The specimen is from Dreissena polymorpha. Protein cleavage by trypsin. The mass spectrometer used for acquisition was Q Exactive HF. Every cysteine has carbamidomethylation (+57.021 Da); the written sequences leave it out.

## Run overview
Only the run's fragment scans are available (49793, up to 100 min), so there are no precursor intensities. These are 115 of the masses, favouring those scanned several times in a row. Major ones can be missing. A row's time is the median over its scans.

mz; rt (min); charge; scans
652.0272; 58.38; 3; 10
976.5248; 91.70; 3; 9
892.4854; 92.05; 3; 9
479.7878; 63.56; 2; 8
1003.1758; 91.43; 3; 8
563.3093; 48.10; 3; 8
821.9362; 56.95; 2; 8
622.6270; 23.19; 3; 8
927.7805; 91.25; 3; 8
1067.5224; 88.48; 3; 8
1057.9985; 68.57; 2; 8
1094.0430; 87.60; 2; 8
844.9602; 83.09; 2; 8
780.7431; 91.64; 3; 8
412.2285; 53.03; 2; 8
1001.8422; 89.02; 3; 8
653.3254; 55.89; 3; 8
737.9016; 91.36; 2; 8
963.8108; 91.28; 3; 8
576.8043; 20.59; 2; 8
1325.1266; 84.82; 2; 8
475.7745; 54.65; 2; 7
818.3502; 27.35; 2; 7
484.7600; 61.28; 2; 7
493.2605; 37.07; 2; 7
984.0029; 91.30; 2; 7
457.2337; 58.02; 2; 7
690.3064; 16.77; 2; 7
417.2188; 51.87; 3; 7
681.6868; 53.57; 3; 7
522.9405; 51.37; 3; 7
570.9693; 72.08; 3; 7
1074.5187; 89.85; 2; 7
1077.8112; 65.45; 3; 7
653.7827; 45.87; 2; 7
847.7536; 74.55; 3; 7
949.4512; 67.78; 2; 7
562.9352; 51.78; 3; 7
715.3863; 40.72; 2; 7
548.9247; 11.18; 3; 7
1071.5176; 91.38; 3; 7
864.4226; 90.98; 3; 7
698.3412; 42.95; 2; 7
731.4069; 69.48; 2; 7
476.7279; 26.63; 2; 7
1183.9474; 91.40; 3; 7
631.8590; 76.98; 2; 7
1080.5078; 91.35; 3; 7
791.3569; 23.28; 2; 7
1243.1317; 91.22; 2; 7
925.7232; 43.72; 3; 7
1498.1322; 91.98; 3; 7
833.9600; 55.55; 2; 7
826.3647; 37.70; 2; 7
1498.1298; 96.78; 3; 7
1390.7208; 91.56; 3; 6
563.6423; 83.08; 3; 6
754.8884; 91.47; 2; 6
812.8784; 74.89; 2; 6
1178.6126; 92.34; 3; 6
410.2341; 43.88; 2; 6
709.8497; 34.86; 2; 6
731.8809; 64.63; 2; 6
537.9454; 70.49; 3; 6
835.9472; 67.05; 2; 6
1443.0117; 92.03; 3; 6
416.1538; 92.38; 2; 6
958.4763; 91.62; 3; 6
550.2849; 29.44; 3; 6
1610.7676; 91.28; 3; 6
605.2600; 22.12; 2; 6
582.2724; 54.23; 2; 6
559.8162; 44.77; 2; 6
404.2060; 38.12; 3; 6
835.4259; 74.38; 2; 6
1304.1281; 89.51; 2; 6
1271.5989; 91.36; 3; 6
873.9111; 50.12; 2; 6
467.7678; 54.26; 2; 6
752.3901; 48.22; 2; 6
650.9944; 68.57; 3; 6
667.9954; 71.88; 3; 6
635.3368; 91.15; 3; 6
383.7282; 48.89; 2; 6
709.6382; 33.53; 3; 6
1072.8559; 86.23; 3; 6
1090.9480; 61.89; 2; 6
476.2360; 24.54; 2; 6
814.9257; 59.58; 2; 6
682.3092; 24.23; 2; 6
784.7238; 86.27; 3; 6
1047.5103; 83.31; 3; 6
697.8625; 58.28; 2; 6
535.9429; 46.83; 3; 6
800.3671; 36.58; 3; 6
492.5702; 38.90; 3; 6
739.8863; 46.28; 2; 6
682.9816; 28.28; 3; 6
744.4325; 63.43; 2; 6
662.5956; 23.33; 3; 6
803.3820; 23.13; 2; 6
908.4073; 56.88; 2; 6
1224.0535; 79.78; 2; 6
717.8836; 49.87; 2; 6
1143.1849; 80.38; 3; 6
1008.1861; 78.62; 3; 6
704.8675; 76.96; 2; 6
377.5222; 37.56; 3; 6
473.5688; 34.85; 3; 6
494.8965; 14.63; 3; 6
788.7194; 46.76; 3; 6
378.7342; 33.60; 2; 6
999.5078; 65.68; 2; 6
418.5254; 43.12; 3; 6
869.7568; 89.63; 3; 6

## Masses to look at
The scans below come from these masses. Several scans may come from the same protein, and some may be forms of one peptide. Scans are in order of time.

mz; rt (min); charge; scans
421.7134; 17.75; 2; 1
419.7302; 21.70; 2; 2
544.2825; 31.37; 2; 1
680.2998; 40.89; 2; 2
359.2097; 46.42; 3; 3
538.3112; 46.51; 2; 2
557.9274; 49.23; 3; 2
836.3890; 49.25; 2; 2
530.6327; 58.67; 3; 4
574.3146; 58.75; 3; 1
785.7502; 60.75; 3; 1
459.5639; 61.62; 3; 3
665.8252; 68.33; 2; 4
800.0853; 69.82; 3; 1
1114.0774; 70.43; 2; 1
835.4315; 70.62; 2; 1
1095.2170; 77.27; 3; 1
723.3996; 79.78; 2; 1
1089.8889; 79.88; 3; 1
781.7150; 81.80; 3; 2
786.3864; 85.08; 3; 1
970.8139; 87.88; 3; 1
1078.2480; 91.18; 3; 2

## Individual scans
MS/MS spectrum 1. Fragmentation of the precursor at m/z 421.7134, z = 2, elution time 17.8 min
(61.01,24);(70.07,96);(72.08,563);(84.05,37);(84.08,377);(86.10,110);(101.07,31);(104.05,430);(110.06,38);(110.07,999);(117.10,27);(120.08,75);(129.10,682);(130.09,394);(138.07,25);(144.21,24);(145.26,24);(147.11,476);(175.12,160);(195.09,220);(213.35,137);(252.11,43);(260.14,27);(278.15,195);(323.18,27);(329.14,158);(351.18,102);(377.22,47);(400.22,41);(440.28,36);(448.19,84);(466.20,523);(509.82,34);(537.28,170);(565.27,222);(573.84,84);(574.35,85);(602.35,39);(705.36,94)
Peptide call: HGGVDVMK
Confidence: high, 99%
Protein: a variant or close relative of FAS1 domain-containing protein (DPMN_084567, A0A9D3YET0)
Fragment annotation: 72.08: imm(V); 84.08: imm(K-NH3); 104.05: imm(M); 110.07: imm(H); 129.10: y1-H2O; 130.09: y1-NH3; 147.11: y1; 195.09: b2; 252.11: b3; 260.14: y2-H2O; 278.15: y2; 323.18: a4; 329.14: internal-GGVD; 351.18: b4; 377.22: y3; 448.19: b5-H2O; 466.20: b5; 705.36: y7

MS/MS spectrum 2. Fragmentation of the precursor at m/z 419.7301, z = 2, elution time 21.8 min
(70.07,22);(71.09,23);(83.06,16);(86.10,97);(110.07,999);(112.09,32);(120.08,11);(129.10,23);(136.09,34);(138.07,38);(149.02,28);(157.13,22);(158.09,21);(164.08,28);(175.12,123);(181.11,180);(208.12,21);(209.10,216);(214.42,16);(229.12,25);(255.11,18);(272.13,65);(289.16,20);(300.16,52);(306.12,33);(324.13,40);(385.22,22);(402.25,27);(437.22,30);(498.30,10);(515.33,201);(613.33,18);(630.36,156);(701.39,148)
Peptide call: HADLLNR
Confidence: high, 99%
Protein: FAS1 domain-containing protein (DPMN_084567, A0A9D3YET0)
Fragment annotation: 86.10: imm(L/I); 110.07: imm(H); 112.09: imm(R-NH3); 158.09: y1-NH3; 175.12: y1; 181.11: a2; 209.10: b2; 229.12: internal-DL; 272.13: y2-NH3; 289.16: y2; 300.16: internal-ADL; 306.12: b3-H2O; 324.13: b3; 385.22: y3-NH3; 402.25: y3; 437.22: b4; 498.30: y4-NH3; 515.33: y4; 613.33: y5-NH3; 630.36: y5; 701.39: y6

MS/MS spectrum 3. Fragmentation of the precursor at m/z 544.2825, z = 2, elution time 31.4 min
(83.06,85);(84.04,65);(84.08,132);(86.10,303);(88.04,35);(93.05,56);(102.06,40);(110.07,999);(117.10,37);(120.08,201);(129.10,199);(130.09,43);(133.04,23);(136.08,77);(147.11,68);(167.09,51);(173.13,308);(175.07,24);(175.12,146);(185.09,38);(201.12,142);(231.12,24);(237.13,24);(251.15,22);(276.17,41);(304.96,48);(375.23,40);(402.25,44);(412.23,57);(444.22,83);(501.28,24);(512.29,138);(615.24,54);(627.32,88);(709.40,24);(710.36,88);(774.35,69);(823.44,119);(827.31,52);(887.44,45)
Peptide call: SLLM(+15.99)DHVTR
Confidence: high, 99%
Protein: FAS1 domain-containing protein (DPMN_084567, A0A9D3YET0)
Fragment annotation: 86.10: imm(L/I); 88.04: imm(D); 110.07: imm(H); 173.13: a2; 175.12: y1; 201.12: b2; 237.13: internal-HV; 276.17: y2; 375.23: y3; 412.23: y7-CH4SO²⁺; 444.22: y7²⁺; 512.29: y4; 627.32: y5; 710.36: y6-CH4SO; 774.35: y6; 823.44: y7-CH4SO; 887.44: y7

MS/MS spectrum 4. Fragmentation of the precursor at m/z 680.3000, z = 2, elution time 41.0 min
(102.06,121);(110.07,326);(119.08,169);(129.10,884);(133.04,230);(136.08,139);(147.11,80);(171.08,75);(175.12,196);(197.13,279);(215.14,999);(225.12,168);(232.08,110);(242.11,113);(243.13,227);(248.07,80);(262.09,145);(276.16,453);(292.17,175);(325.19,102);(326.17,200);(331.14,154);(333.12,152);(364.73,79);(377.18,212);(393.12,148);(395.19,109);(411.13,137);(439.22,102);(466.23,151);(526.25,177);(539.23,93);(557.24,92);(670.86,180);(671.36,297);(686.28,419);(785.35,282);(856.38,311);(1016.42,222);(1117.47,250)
Peptide call: ELTCAVCSYKE
Confidence: high, 99%
Protein: Short-chain collagen C4-like (DPMN_161509, A0A9D4ENL0)
Fragment annotation: 102.06: a1; 133.04: imm(C(cam)); 136.08: imm(Y); 215.14: a2; 225.12: b2-H2O; 232.08: internal-CA; 243.13: b2; 248.07: internal-CS; 262.09: internal-TC; 276.16: y2; 292.17: internal-YK; 326.17: b3-H2O; 331.14: internal-CAV; 333.12: internal-TCA; 393.12: internal-CSY-H2O; 411.13: internal-CSY; 439.22: y3; 526.25: y4; 539.23: internal-CSYK; 557.24: b5-H2O; 686.28: y5; 785.35: y6; 856.38: y7; 1016.42: y8; 1117.47: y9

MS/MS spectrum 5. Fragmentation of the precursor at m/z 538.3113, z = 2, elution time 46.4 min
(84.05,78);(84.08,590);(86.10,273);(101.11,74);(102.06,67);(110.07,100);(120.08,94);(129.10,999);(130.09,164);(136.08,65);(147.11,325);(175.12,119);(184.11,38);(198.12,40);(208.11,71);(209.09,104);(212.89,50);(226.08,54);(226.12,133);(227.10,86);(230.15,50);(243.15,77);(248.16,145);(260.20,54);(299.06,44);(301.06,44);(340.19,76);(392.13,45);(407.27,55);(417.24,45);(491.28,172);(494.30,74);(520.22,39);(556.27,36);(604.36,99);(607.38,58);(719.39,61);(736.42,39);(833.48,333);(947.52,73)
Peptide call: KNPELSFLK
Confidence: high, 99%
Protein: FAS1 domain-containing protein (DPMN_084567, A0A9D3YET0)
Fragment annotation: 84.05: imm(E-H2O); 84.08: imm(K-NH3); 86.10: imm(L/I); 101.11: a1; 102.06: imm(E); 120.08: imm(F); 129.10: y1-H2O; 130.09: y1-NH3; 147.11: y1; 226.12: b2-NH3; 243.15: b2; 260.20: y2; 340.19: internal-PEL; 407.27: y3; 417.24: y7²⁺; 494.30: y4; 607.38: y5; 719.39: y6-NH3; 736.42: y6; 833.48: y7; 947.52: y8

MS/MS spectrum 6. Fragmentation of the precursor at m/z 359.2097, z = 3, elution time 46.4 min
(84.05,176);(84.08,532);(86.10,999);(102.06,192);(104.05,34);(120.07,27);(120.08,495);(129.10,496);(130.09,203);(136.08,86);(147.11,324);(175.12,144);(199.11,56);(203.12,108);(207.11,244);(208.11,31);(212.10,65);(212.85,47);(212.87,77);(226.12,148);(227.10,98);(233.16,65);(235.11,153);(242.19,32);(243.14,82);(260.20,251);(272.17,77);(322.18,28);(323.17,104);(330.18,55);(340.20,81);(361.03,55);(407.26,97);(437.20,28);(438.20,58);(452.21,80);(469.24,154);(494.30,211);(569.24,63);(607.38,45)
Same neutral mass as scan 5, in a different charge state and at about the same time. Recurring here: scan 5's b2, y1, y2, y3, y4 and y5.
Peptide call: KNPELSFLK
Confidence: high, 99%
Protein: FAS1 domain-containing protein (DPMN_084567, A0A9D3YET0)
Fragment annotation: 84.05: imm(E-H2O); 84.08: imm(K-NH3); 86.10: imm(L/I); 102.06: imm(E); 120.08: imm(F); 129.10: y1-H2O; 130.09: y1-NH3; 147.11: y1; 199.11: internal-PE-CO; 207.11: internal-SF-CO; 212.10: internal-NP; 226.12: b2-NH3; 227.10: internal-PE; 235.11: internal-SF; 242.19: y2-H2O; 243.14: b2; 260.20: y2; 322.18: b3-H2O; 323.17: b3-NH3; 340.20: b3; 407.26: y3; 452.21: b4-NH3; 469.24: b4; 494.30: y4; 607.38: y5

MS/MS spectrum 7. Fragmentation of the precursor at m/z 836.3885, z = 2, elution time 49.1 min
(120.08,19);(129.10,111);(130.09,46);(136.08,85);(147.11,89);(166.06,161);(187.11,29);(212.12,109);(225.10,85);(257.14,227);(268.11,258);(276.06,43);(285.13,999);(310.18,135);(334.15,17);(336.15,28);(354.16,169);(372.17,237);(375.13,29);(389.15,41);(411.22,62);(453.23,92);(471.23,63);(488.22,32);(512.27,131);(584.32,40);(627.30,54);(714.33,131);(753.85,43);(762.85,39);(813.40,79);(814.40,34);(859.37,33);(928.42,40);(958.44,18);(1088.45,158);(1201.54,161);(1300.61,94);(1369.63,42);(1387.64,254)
Peptide call: FHSVICDVSDTTYK
Confidence: high, 99%
Protein: FAS1 domain-containing protein (DPMN_084567, A0A9D3YET0)
Fragment annotation: 120.08: imm(F); 129.10: y1-H2O; 130.09: y1-NH3; 136.08: imm(Y); 147.11: y1; 187.11: internal-SV; 225.10: internal-HS; 257.14: a2; 276.06: internal-CD; 285.13: b2; 310.18: y2; 354.16: b3-H2O; 372.17: b3; 375.13: internal-CDV; 389.15: internal-ICD; 411.22: y3; 453.23: b4-H2O; 471.23: b4; 488.22: internal-VICD; 512.27: y4; 584.32: b5; 627.30: y5; 714.33: y6; 753.85: y13-H2O²⁺; 762.85: y13²⁺; 813.40: y7; 859.37: b7; 928.42: y8; 958.44: b8; 1088.45: y9; 1201.54: y10; 1300.61: y11; 1369.63: y12-H2O; 1387.64: y12

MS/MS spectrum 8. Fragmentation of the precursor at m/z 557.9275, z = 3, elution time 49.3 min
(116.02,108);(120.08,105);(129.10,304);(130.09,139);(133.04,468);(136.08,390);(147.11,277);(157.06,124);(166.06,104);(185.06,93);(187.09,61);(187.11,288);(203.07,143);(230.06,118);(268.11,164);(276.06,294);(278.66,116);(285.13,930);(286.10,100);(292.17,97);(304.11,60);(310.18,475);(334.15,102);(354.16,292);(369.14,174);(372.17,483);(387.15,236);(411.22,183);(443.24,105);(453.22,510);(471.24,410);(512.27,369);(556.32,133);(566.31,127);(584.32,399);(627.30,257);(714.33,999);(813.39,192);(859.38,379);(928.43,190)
The same neutral mass as scan 7, in a different charge state and at about the same time. Shared peaks include scan 7's y1, y2, y3, y4, y5, y6, y7 and y8.
Peptide call: FHSVICDVSDTTYK
Confidence: high, 99%
Protein: FAS1 domain-containing protein (DPMN_084567, A0A9D3YET0)
Fragment annotation: 120.08: imm(F); 129.10: y1-H2O; 130.09: y1-NH3; 133.04: imm(C(cam)); 136.08: imm(Y); 147.11: y1; 185.06: internal-SD-H2O; 187.11: internal-SV; 203.07: internal-SD; 276.06: internal-CD; 285.13: b2; 286.10: internal-SDT-H2O; 292.17: y2-H2O; 304.11: internal-SDT; 310.18: y2; 354.16: b3-H2O; 372.17: b3; 411.22: y3; 443.24: a4; 453.22: b4-H2O; 471.24: b4; 512.27: y4; 556.32: a5; 566.31: b5-H2O; 584.32: b5; 627.30: y5; 714.33: y6; 813.39: y7; 859.38: b7; 928.43: y8

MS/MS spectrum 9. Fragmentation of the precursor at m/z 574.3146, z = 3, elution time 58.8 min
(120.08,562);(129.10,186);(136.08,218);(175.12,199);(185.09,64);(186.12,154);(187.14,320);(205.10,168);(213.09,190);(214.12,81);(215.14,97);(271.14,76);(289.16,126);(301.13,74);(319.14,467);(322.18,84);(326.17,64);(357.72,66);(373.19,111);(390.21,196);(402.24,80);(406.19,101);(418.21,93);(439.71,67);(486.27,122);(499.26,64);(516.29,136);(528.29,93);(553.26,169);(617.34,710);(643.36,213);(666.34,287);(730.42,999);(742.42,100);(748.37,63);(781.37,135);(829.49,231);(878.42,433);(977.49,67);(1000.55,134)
Peptide call: TLKYHVVPDLFACR at M+2
Confidence: fairly high, 90%
Protein: FAS1 domain-containing protein (DPMN_084567, A0A9D3YET0)
Fragment annotation: 120.08: imm(F); 136.08: imm(Y); 175.12: y1; 187.14: a2; 215.14: b2; 322.18: b5²⁺; 326.17: internal-PDL; 406.19: y3; 439.71: y7²⁺; 499.26: internal-YHVV; 528.29: internal-KYHV; 553.26: y4; 643.36: b5; 666.34: y5; 742.42: b6; 781.37: y6; 878.42: y7; 977.49: y8

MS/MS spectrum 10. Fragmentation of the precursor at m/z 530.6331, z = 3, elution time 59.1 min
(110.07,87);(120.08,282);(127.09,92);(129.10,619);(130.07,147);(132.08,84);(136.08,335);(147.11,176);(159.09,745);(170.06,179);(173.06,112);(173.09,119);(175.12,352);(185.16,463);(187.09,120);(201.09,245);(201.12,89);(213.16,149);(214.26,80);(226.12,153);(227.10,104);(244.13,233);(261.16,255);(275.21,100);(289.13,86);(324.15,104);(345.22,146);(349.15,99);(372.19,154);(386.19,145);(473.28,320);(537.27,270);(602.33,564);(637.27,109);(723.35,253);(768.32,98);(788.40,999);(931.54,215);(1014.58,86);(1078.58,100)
Peptide call: VLAEVM(+15.99)SDVELLKK
Confidence: fairly high, 90%
Protein: FAS1 domain-containing protein (DPMN_084567, A0A9D3YET0)
Fragment annotation: 129.10: y1-H2O; 147.11: y1; 185.16: a2; 213.16: b2; 275.21: y2; 931.54: y8; 1014.58: y9-CH4SO; 1078.58: y9

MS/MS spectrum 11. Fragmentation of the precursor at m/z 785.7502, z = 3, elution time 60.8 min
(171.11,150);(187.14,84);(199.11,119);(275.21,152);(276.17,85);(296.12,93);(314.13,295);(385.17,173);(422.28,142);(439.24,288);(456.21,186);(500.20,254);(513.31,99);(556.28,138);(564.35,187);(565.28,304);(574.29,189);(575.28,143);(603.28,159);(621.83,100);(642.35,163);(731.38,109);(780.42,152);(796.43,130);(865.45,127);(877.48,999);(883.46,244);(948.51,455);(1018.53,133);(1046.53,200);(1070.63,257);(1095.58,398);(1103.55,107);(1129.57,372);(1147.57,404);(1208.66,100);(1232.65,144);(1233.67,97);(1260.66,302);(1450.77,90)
Peptide call: AATLREPGSYTLFAPTDAAFKK
Confidence: high, 99%
Protein: FAS1 domain-containing protein (DPMN_084567, A0A9D3YET0)
Fragment annotation: 171.11: internal-PT-CO; 199.11: internal-PT; 275.21: y2; 276.17: internal-FK; 296.12: internal-PTD-H2O; 314.13: internal-PTD; 385.17: internal-APTD; 422.28: y3; 439.24: y8²⁺; 456.21: internal-PTDAA; 513.31: b5; 564.35: y5; 565.28: b11-H2O²⁺; 574.29: b11²⁺; 603.28: internal-PTDAAF; 621.83: b12-H2O²⁺; 642.35: b6; 731.38: b14-NH3²⁺; 780.42: y7; 796.43: b8; 865.45: b9-H2O; 877.48: y8; 883.46: b9; 948.51: y9; 1018.53: a10; 1046.53: b10; 1095.58: y10; 1129.57: b11-H2O; 1147.57: b11; 1208.66: y11; 1232.65: a12; 1260.66: b12

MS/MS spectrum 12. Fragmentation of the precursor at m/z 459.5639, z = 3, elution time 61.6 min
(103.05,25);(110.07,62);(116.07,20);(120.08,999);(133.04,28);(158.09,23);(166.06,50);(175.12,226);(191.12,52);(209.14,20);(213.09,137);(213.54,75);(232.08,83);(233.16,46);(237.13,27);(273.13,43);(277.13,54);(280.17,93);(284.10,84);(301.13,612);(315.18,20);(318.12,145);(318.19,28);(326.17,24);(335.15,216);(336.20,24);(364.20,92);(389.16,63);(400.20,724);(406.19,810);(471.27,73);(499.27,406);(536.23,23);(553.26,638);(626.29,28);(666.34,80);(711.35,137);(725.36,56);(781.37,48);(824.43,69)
Peptide call: YHVVPDLFACR
Confidence: high, 99%
Protein: FAS1 domain-containing protein (DPMN_084567, A0A9D3YET0)
Fragment annotation: 110.07: imm(H); 120.08: imm(F); 133.04: imm(C(cam)); 158.09: y1-NH3; 175.12: y1; 209.14: internal-HV-CO; 213.09: internal-PD; 232.08: internal-AC; 237.13: internal-HV; 273.13: a2; 277.13: y4²⁺; 301.13: b2; 318.12: y2-NH3; 326.17: internal-PDL; 335.15: y2; 336.20: internal-HVV; 389.16: y3-NH3; 400.20: b3; 406.19: y3; 471.27: a4; 499.27: b4; 536.23: y4-NH3; 553.26: y4; 666.34: y5; 711.35: b6; 781.37: y6; 824.43: b7

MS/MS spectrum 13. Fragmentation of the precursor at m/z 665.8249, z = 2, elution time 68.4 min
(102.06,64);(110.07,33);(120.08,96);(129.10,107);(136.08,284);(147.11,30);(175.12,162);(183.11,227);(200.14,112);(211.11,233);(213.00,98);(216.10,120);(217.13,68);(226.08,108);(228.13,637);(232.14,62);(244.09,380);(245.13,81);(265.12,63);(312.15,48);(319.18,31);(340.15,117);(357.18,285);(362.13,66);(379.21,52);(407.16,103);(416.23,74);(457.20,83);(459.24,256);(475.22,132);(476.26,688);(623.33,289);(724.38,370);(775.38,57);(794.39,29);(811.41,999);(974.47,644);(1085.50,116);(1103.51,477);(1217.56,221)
Peptide call: INEYSTFPFGR
Confidence: high, 99%
Protein: FAS1 domain-containing protein (DPMN_084567, A0A9D3YET0)
Fragment annotation: 102.06: imm(E); 120.08: imm(F); 136.08: imm(Y); 175.12: y1; 200.14: a2; 211.11: b2-NH3; 216.10: internal-NE-CO; 217.13: internal-FP-CO; 226.08: internal-NE-H2O; 228.13: b2; 232.14: y2; 244.09: internal-NE; 245.13: internal-FP; 340.15: b3-NH3; 357.18: b3; 379.21: y3; 407.16: internal-NEY; 459.24: y4-NH3; 476.26: y4; 623.33: y5; 724.38: y6; 811.41: y7; 974.47: y8; 1085.50: y9-H2O; 1103.51: y9; 1217.56: y10

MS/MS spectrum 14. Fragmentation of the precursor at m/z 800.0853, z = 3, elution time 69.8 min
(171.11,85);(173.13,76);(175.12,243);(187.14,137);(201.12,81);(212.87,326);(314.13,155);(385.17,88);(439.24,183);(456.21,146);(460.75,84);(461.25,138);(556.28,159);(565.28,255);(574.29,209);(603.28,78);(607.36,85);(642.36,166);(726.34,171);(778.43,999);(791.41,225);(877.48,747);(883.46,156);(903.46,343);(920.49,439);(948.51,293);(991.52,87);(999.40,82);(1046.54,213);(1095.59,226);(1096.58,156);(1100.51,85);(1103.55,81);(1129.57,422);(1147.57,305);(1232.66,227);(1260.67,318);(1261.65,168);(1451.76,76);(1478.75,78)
Peptide call: AATLREPGSYTLFAPTDAAFK(+43.01)K
Confidence: very low, 35%
Protein: FAS1 domain-containing protein (DPMN_084567, A0A9D3YET0), if the peptide is right
Fragment annotation: 314.13: internal-PTD; 385.17: internal-APTD; 456.21: internal-PTDAA; 460.75: y8²⁺; 461.25: internal-AAFK(+43.01); 565.28: b11-H2O²⁺; 574.29: b11²⁺; 603.28: internal-PTDAAF; 607.36: y5; 642.36: b6; 778.43: b8-H2O; 883.46: b9; 903.46: y8-NH3; 920.49: y8; 991.52: y9; 1046.54: b10; 1129.57: b11-H2O; 1147.57: b11; 1232.66: a12; 1260.67: b12; 1478.75: b14

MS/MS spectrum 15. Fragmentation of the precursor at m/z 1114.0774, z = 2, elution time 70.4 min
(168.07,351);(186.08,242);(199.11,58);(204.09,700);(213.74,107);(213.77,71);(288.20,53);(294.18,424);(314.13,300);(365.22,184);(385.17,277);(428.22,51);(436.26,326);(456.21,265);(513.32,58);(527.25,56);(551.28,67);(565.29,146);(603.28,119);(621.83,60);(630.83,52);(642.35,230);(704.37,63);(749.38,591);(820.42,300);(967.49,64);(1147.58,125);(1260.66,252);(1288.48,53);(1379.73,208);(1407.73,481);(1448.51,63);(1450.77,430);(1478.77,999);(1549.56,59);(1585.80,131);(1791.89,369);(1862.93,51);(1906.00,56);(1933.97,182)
Compared with scan 11, this peptide measures about 128.09 Da lighter. The peaks in common include scan 11's b5, b6, b11 and b12. Shifted by that mass: scan 11's y3 to 294.18 (y2 here), y5 to 436.26 (y4 here), y8 to 749.38 (y7 here), y9 to 820.42 (y8 here), y10 to 967.49 (y9 here).
Peptide call: AATLREPGSYTLFAPTDAAFK
Confidence: high, 99%
Protein: FAS1 domain-containing protein (DPMN_084567, A0A9D3YET0)
Fragment annotation: 199.11: internal-PT; 294.18: y2; 314.13: internal-PTD; 365.22: y3; 385.17: internal-APTD; 436.26: y4; 456.21: internal-PTDAA; 513.32: b5; 551.28: y5; 565.29: b11-H2O²⁺; 603.28: internal-PTDAAF; 621.83: b12-H2O²⁺; 630.83: b12²⁺; 642.35: b6; 704.37: b13²⁺; 749.38: y7; 820.42: y8; 967.49: y9; 1147.58: b11; 1260.66: b12; 1379.73: a13; 1407.73: b13; 1450.77: a14; 1478.77: b14; 1585.80: y15; 1791.89: b17; 1862.93: b18; 1933.97: b19

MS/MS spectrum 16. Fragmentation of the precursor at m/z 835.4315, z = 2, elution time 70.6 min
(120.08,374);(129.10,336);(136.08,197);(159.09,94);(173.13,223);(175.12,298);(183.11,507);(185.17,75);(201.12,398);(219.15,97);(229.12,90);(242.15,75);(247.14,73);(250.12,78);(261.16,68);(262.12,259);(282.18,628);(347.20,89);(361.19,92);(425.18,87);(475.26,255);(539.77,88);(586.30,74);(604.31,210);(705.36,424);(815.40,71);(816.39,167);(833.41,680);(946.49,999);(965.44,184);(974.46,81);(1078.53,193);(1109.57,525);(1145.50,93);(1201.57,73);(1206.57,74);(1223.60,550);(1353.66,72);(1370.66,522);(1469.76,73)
Peptide call: no reliable match

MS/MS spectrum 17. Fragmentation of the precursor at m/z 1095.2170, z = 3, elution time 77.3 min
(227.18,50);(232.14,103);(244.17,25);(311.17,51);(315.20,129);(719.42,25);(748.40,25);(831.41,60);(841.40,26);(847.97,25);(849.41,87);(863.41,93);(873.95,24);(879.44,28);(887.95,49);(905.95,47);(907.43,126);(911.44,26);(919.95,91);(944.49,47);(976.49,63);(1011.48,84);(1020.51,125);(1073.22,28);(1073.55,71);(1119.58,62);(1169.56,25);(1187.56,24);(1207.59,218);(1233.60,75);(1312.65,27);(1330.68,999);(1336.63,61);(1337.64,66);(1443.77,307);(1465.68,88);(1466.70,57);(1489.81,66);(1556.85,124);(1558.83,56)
Peptide call: LLGDDKCM(+15.99)GNILQNHLLPNVICSSVIEGR at M+2
Confidence: fairly high, 90%
Protein: FAS1 domain-containing protein (DPMN_084567, A0A9D3YET0)
Fragment annotation: 227.18: b2; 232.14: y2; 311.17: internal-PNV; 863.41: b15²⁺; 907.43: y8; 911.44: b16-NH3²⁺; 919.95: b16²⁺; 976.49: b17²⁺; 1020.51: y9; 1073.22: precursor-CH4SO³⁺; 1073.55: precursor-CH4SO³⁺ iso1; 1119.58: y10; 1169.56: b11-CH4SO; 1330.68: y12; 1443.77: y13; 1556.85: y14

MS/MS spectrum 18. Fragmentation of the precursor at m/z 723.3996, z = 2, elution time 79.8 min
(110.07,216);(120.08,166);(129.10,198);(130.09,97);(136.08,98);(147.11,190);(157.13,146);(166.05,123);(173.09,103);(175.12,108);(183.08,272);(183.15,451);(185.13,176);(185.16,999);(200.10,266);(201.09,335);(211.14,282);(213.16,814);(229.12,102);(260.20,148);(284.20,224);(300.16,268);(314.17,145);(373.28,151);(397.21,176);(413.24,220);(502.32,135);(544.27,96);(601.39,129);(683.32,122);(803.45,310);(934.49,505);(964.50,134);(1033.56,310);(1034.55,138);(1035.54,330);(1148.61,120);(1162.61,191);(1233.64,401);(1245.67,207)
Relative to scan 10, this peptide measures about 144.09 Da lighter. Shared peaks include scan 10's b2 and y1. Shifted by that mass: that scan's y9 to 934.49 (y8 here).
Peptide call: VLAEVMSDVELLK
Confidence: high, 99%
Protein: FAS1 domain-containing protein (DPMN_084567, A0A9D3YET0)
Fragment annotation: 129.10: y1-H2O; 130.09: y1-NH3; 147.11: y1; 157.13: internal-LA-CO; 173.09: internal-AE-CO; 183.08: internal-AE-H2O; 185.13: internal-LA; 185.16: a2; 201.09: internal-AE; 213.16: b2; 229.12: internal-EV; 260.20: y2; 284.20: b3; 300.16: internal-AEV; 314.17: internal-LAE; 373.28: y3; 413.24: b4; 502.32: y4; 601.39: y5; 803.45: y7; 934.49: y8; 1033.56: y9; 1162.61: y10; 1233.64: y11

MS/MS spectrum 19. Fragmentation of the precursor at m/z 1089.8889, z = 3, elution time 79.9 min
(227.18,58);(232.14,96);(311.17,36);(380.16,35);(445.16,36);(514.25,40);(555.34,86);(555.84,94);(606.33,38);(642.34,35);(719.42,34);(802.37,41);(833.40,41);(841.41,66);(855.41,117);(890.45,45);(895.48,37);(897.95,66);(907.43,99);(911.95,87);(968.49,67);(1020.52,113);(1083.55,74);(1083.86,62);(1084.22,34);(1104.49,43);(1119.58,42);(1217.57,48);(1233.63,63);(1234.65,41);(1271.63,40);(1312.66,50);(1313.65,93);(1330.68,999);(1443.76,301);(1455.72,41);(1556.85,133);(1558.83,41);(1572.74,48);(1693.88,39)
Peptide call: LLGDDKCMGNILQNHLLPNVICSSVIEGR at M+2
Confidence: high, 99%
Protein: FAS1 domain-containing protein (DPMN_084567, A0A9D3YET0)
Fragment annotation: 227.18: b2; 232.14: y2; 311.17: internal-PNV; 514.25: b5; 642.34: b6; 802.37: b7; 855.41: b15²⁺; 895.48: y16-H2O²⁺; 907.43: y8; 911.95: b16²⁺; 968.49: b17²⁺; 1020.52: y9; 1083.55: precursor-NH3³⁺; 1104.49: b10; 1119.58: y10; 1217.57: b11; 1233.63: y11; 1312.66: y23²⁺; 1313.65: y12-NH3; 1330.68: y12; 1443.76: y13; 1556.85: y14

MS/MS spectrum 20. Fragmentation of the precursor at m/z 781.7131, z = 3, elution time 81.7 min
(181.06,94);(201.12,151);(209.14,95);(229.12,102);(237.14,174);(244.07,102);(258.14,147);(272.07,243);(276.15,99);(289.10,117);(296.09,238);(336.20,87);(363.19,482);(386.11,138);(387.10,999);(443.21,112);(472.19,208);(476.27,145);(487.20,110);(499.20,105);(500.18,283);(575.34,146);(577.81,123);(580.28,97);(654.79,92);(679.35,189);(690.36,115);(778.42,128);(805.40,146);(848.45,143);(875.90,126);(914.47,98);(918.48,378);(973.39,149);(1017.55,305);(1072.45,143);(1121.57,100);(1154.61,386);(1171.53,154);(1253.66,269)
Peptide call: QCDLMATNGVVHVIDDVISEK
Confidence: high, 99%
Protein: FAS1 domain-containing protein (DPMN_084567, A0A9D3YET0)
Fragment annotation: 201.12: internal-IS; 209.14: internal-VH-CO; 229.12: internal-DL; 237.14: internal-VH; 258.14: y2-H2O; 272.07: b2-NH3; 276.15: y2; 289.10: b2; 336.20: internal-VVH; 363.19: y3; 386.11: b3-H2O; 387.10: b3-NH3; 443.21: internal-VIDD; 476.27: y4; 499.20: b4-H2O; 500.18: b4-NH3; 575.34: y5; 577.81: y10²⁺; 654.79: b12-H2O²⁺; 690.36: y6; 805.40: y7; 848.45: y16²⁺; 875.90: b16-H2O²⁺; 918.48: y8; 973.39: b9-H2O; 1017.55: y9; 1072.45: b10-H2O; 1154.61: y10; 1171.53: b11-H2O; 1253.66: y11

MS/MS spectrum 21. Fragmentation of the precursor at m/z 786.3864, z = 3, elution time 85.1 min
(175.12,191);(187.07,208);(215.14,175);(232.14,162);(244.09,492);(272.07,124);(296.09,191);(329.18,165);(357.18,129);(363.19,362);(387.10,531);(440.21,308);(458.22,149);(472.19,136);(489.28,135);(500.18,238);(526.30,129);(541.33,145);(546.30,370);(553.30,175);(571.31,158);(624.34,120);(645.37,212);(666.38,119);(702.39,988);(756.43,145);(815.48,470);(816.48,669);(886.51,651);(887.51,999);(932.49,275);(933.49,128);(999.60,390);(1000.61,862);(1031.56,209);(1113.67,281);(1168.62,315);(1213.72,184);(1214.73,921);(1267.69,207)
Peptide call: no confident match

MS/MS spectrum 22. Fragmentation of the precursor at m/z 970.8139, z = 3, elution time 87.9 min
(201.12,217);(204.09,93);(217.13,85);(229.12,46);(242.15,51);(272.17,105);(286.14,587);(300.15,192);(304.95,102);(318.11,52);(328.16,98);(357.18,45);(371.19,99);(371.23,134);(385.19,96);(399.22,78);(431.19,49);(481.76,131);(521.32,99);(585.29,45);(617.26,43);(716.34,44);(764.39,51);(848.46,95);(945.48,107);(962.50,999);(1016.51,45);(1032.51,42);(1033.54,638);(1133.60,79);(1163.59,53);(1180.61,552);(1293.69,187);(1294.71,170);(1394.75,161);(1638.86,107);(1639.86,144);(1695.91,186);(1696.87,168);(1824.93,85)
Peptide call: VADIADMLQEEGPFTLFAPTNEAFKR
Confidence: high, 99%
Protein: a variant or close relative of FAS1 domain-containing protein (DPMN_084567, A0A9D3YET0)
Fragment annotation: 201.12: internal-DI-CO; 217.13: y3-NH3²⁺; 229.12: internal-DI; 242.15: internal-LQ; 286.14: b3; 300.15: internal-ADI; 318.11: internal-ADM; 371.19: internal-LQE; 371.23: a4; 399.22: b4; 431.19: internal-IADM; 481.76: y8²⁺; 521.32: y4; 585.29: b6; 716.34: b7; 764.39: y6; 848.46: y15²⁺; 945.48: y8-NH3; 962.50: y8; 1016.51: y9-NH3; 1032.51: y18-H2O²⁺; 1033.54: y9; 1163.59: y20²⁺; 1180.61: y10; 1293.69: y11; 1394.75: y12; 1638.86: y14; 1639.86: y14 iso1; 1695.91: y15; 1824.93: y16

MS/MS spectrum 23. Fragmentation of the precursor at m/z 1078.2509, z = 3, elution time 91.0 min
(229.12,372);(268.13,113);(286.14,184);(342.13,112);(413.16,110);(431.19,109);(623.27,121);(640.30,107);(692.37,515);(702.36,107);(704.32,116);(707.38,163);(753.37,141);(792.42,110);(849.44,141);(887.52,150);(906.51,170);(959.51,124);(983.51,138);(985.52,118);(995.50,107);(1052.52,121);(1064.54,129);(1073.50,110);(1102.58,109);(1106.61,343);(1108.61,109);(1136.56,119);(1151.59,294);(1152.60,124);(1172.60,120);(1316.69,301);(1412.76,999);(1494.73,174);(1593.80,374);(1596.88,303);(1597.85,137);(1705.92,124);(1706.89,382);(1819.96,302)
Peptide call: DLMATNGVIHVIDDVIIPDEALNILELASK at M+1
Confidence: fairly high, 90%
Protein: FAS1 domain-containing protein (DPMN_084567, A0A9D3YET0)
Fragment annotation: 229.12: b2; 342.13: internal-PDE; 413.16: internal-PDEA; 431.19: b4; 640.30: internal-PDEALN; 887.52: y8; 1052.52: b10; 1151.59: b11; 1412.76: y13; 1494.73: b14; 1593.80: b15; 1706.89: b16; 1819.96: b17

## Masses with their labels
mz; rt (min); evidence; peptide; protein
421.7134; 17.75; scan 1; HGGVDVMK; a variant or close relative of FAS1 domain-containing protein (A0A9D3YET0)
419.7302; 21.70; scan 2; HADLLNR; FAS1 domain-containing protein (A0A9D3YET0)
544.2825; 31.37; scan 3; SLLM(+15.99)DHVTR; FAS1 domain-containing protein (A0A9D3YET0)
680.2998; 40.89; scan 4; ELTCAVCSYKE; Short-chain collagen C4-like (A0A9D4ENL0)
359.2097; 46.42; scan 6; KNPELSFLK; FAS1 domain-containing protein (A0A9D3YET0)
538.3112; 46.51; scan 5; KNPELSFLK; FAS1 domain-containing protein (A0A9D3YET0)
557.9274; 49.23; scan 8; FHSVICDVSDTTYK; FAS1 domain-containing protein (A0A9D3YET0)
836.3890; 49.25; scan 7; FHSVICDVSDTTYK; FAS1 domain-containing protein (A0A9D3YET0)
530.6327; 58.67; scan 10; VLAEVM(+15.99)SDVELLKK; FAS1 domain-containing protein (A0A9D3YET0)
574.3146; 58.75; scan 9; TLKYHVVPDLFACR at M+2; FAS1 domain-containing protein (A0A9D3YET0)
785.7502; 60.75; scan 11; AATLREPGSYTLFAPTDAAFKK; FAS1 domain-containing protein (A0A9D3YET0)
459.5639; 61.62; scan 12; YHVVPDLFACR; FAS1 domain-containing protein (A0A9D3YET0)
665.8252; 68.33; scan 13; INEYSTFPFGR; FAS1 domain-containing protein (A0A9D3YET0)
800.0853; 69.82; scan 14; AATLREPGSYTLFAPTDAAFK(+43.01)K (only a guess); FAS1 domain-containing protein (A0A9D3YET0), if the peptide is right
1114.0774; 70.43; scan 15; AATLREPGSYTLFAPTDAAFK; FAS1 domain-containing protein (A0A9D3YET0)
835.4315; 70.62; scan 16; not assigned; -
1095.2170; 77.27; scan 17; LLGDDKCM(+15.99)GNILQNHLLPNVICSSVIEGR at M+2; FAS1 domain-containing protein (A0A9D3YET0)
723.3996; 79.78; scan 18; VLAEVMSDVELLK; FAS1 domain-containing protein (A0A9D3YET0)
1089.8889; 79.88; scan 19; LLGDDKCMGNILQNHLLPNVICSSVIEGR at M+2; FAS1 domain-containing protein (A0A9D3YET0)
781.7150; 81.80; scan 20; QCDLMATNGVVHVIDDVISEK; FAS1 domain-containing protein (A0A9D3YET0)
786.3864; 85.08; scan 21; not assigned; -
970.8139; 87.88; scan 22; VADIADMLQEEGPFTLFAPTNEAFKR; a variant or close relative of FAS1 domain-containing protein (A0A9D3YET0)
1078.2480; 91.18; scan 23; DLMATNGVIHVIDDVIIPDEALNILELASK at M+1; FAS1 domain-containing protein (A0A9D3YET0)

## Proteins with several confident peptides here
- Scans 1, 2, 3, 5, 6, 7, 8, 9, 10, 11, 12, 13, 15, 17, 18, 19, 20, 22 and 23: 16 peptides of FAS1 domain-containing protein (DPMN_084567, A0A9D3YET0) or of its close relatives. Scan 14 may belong here too.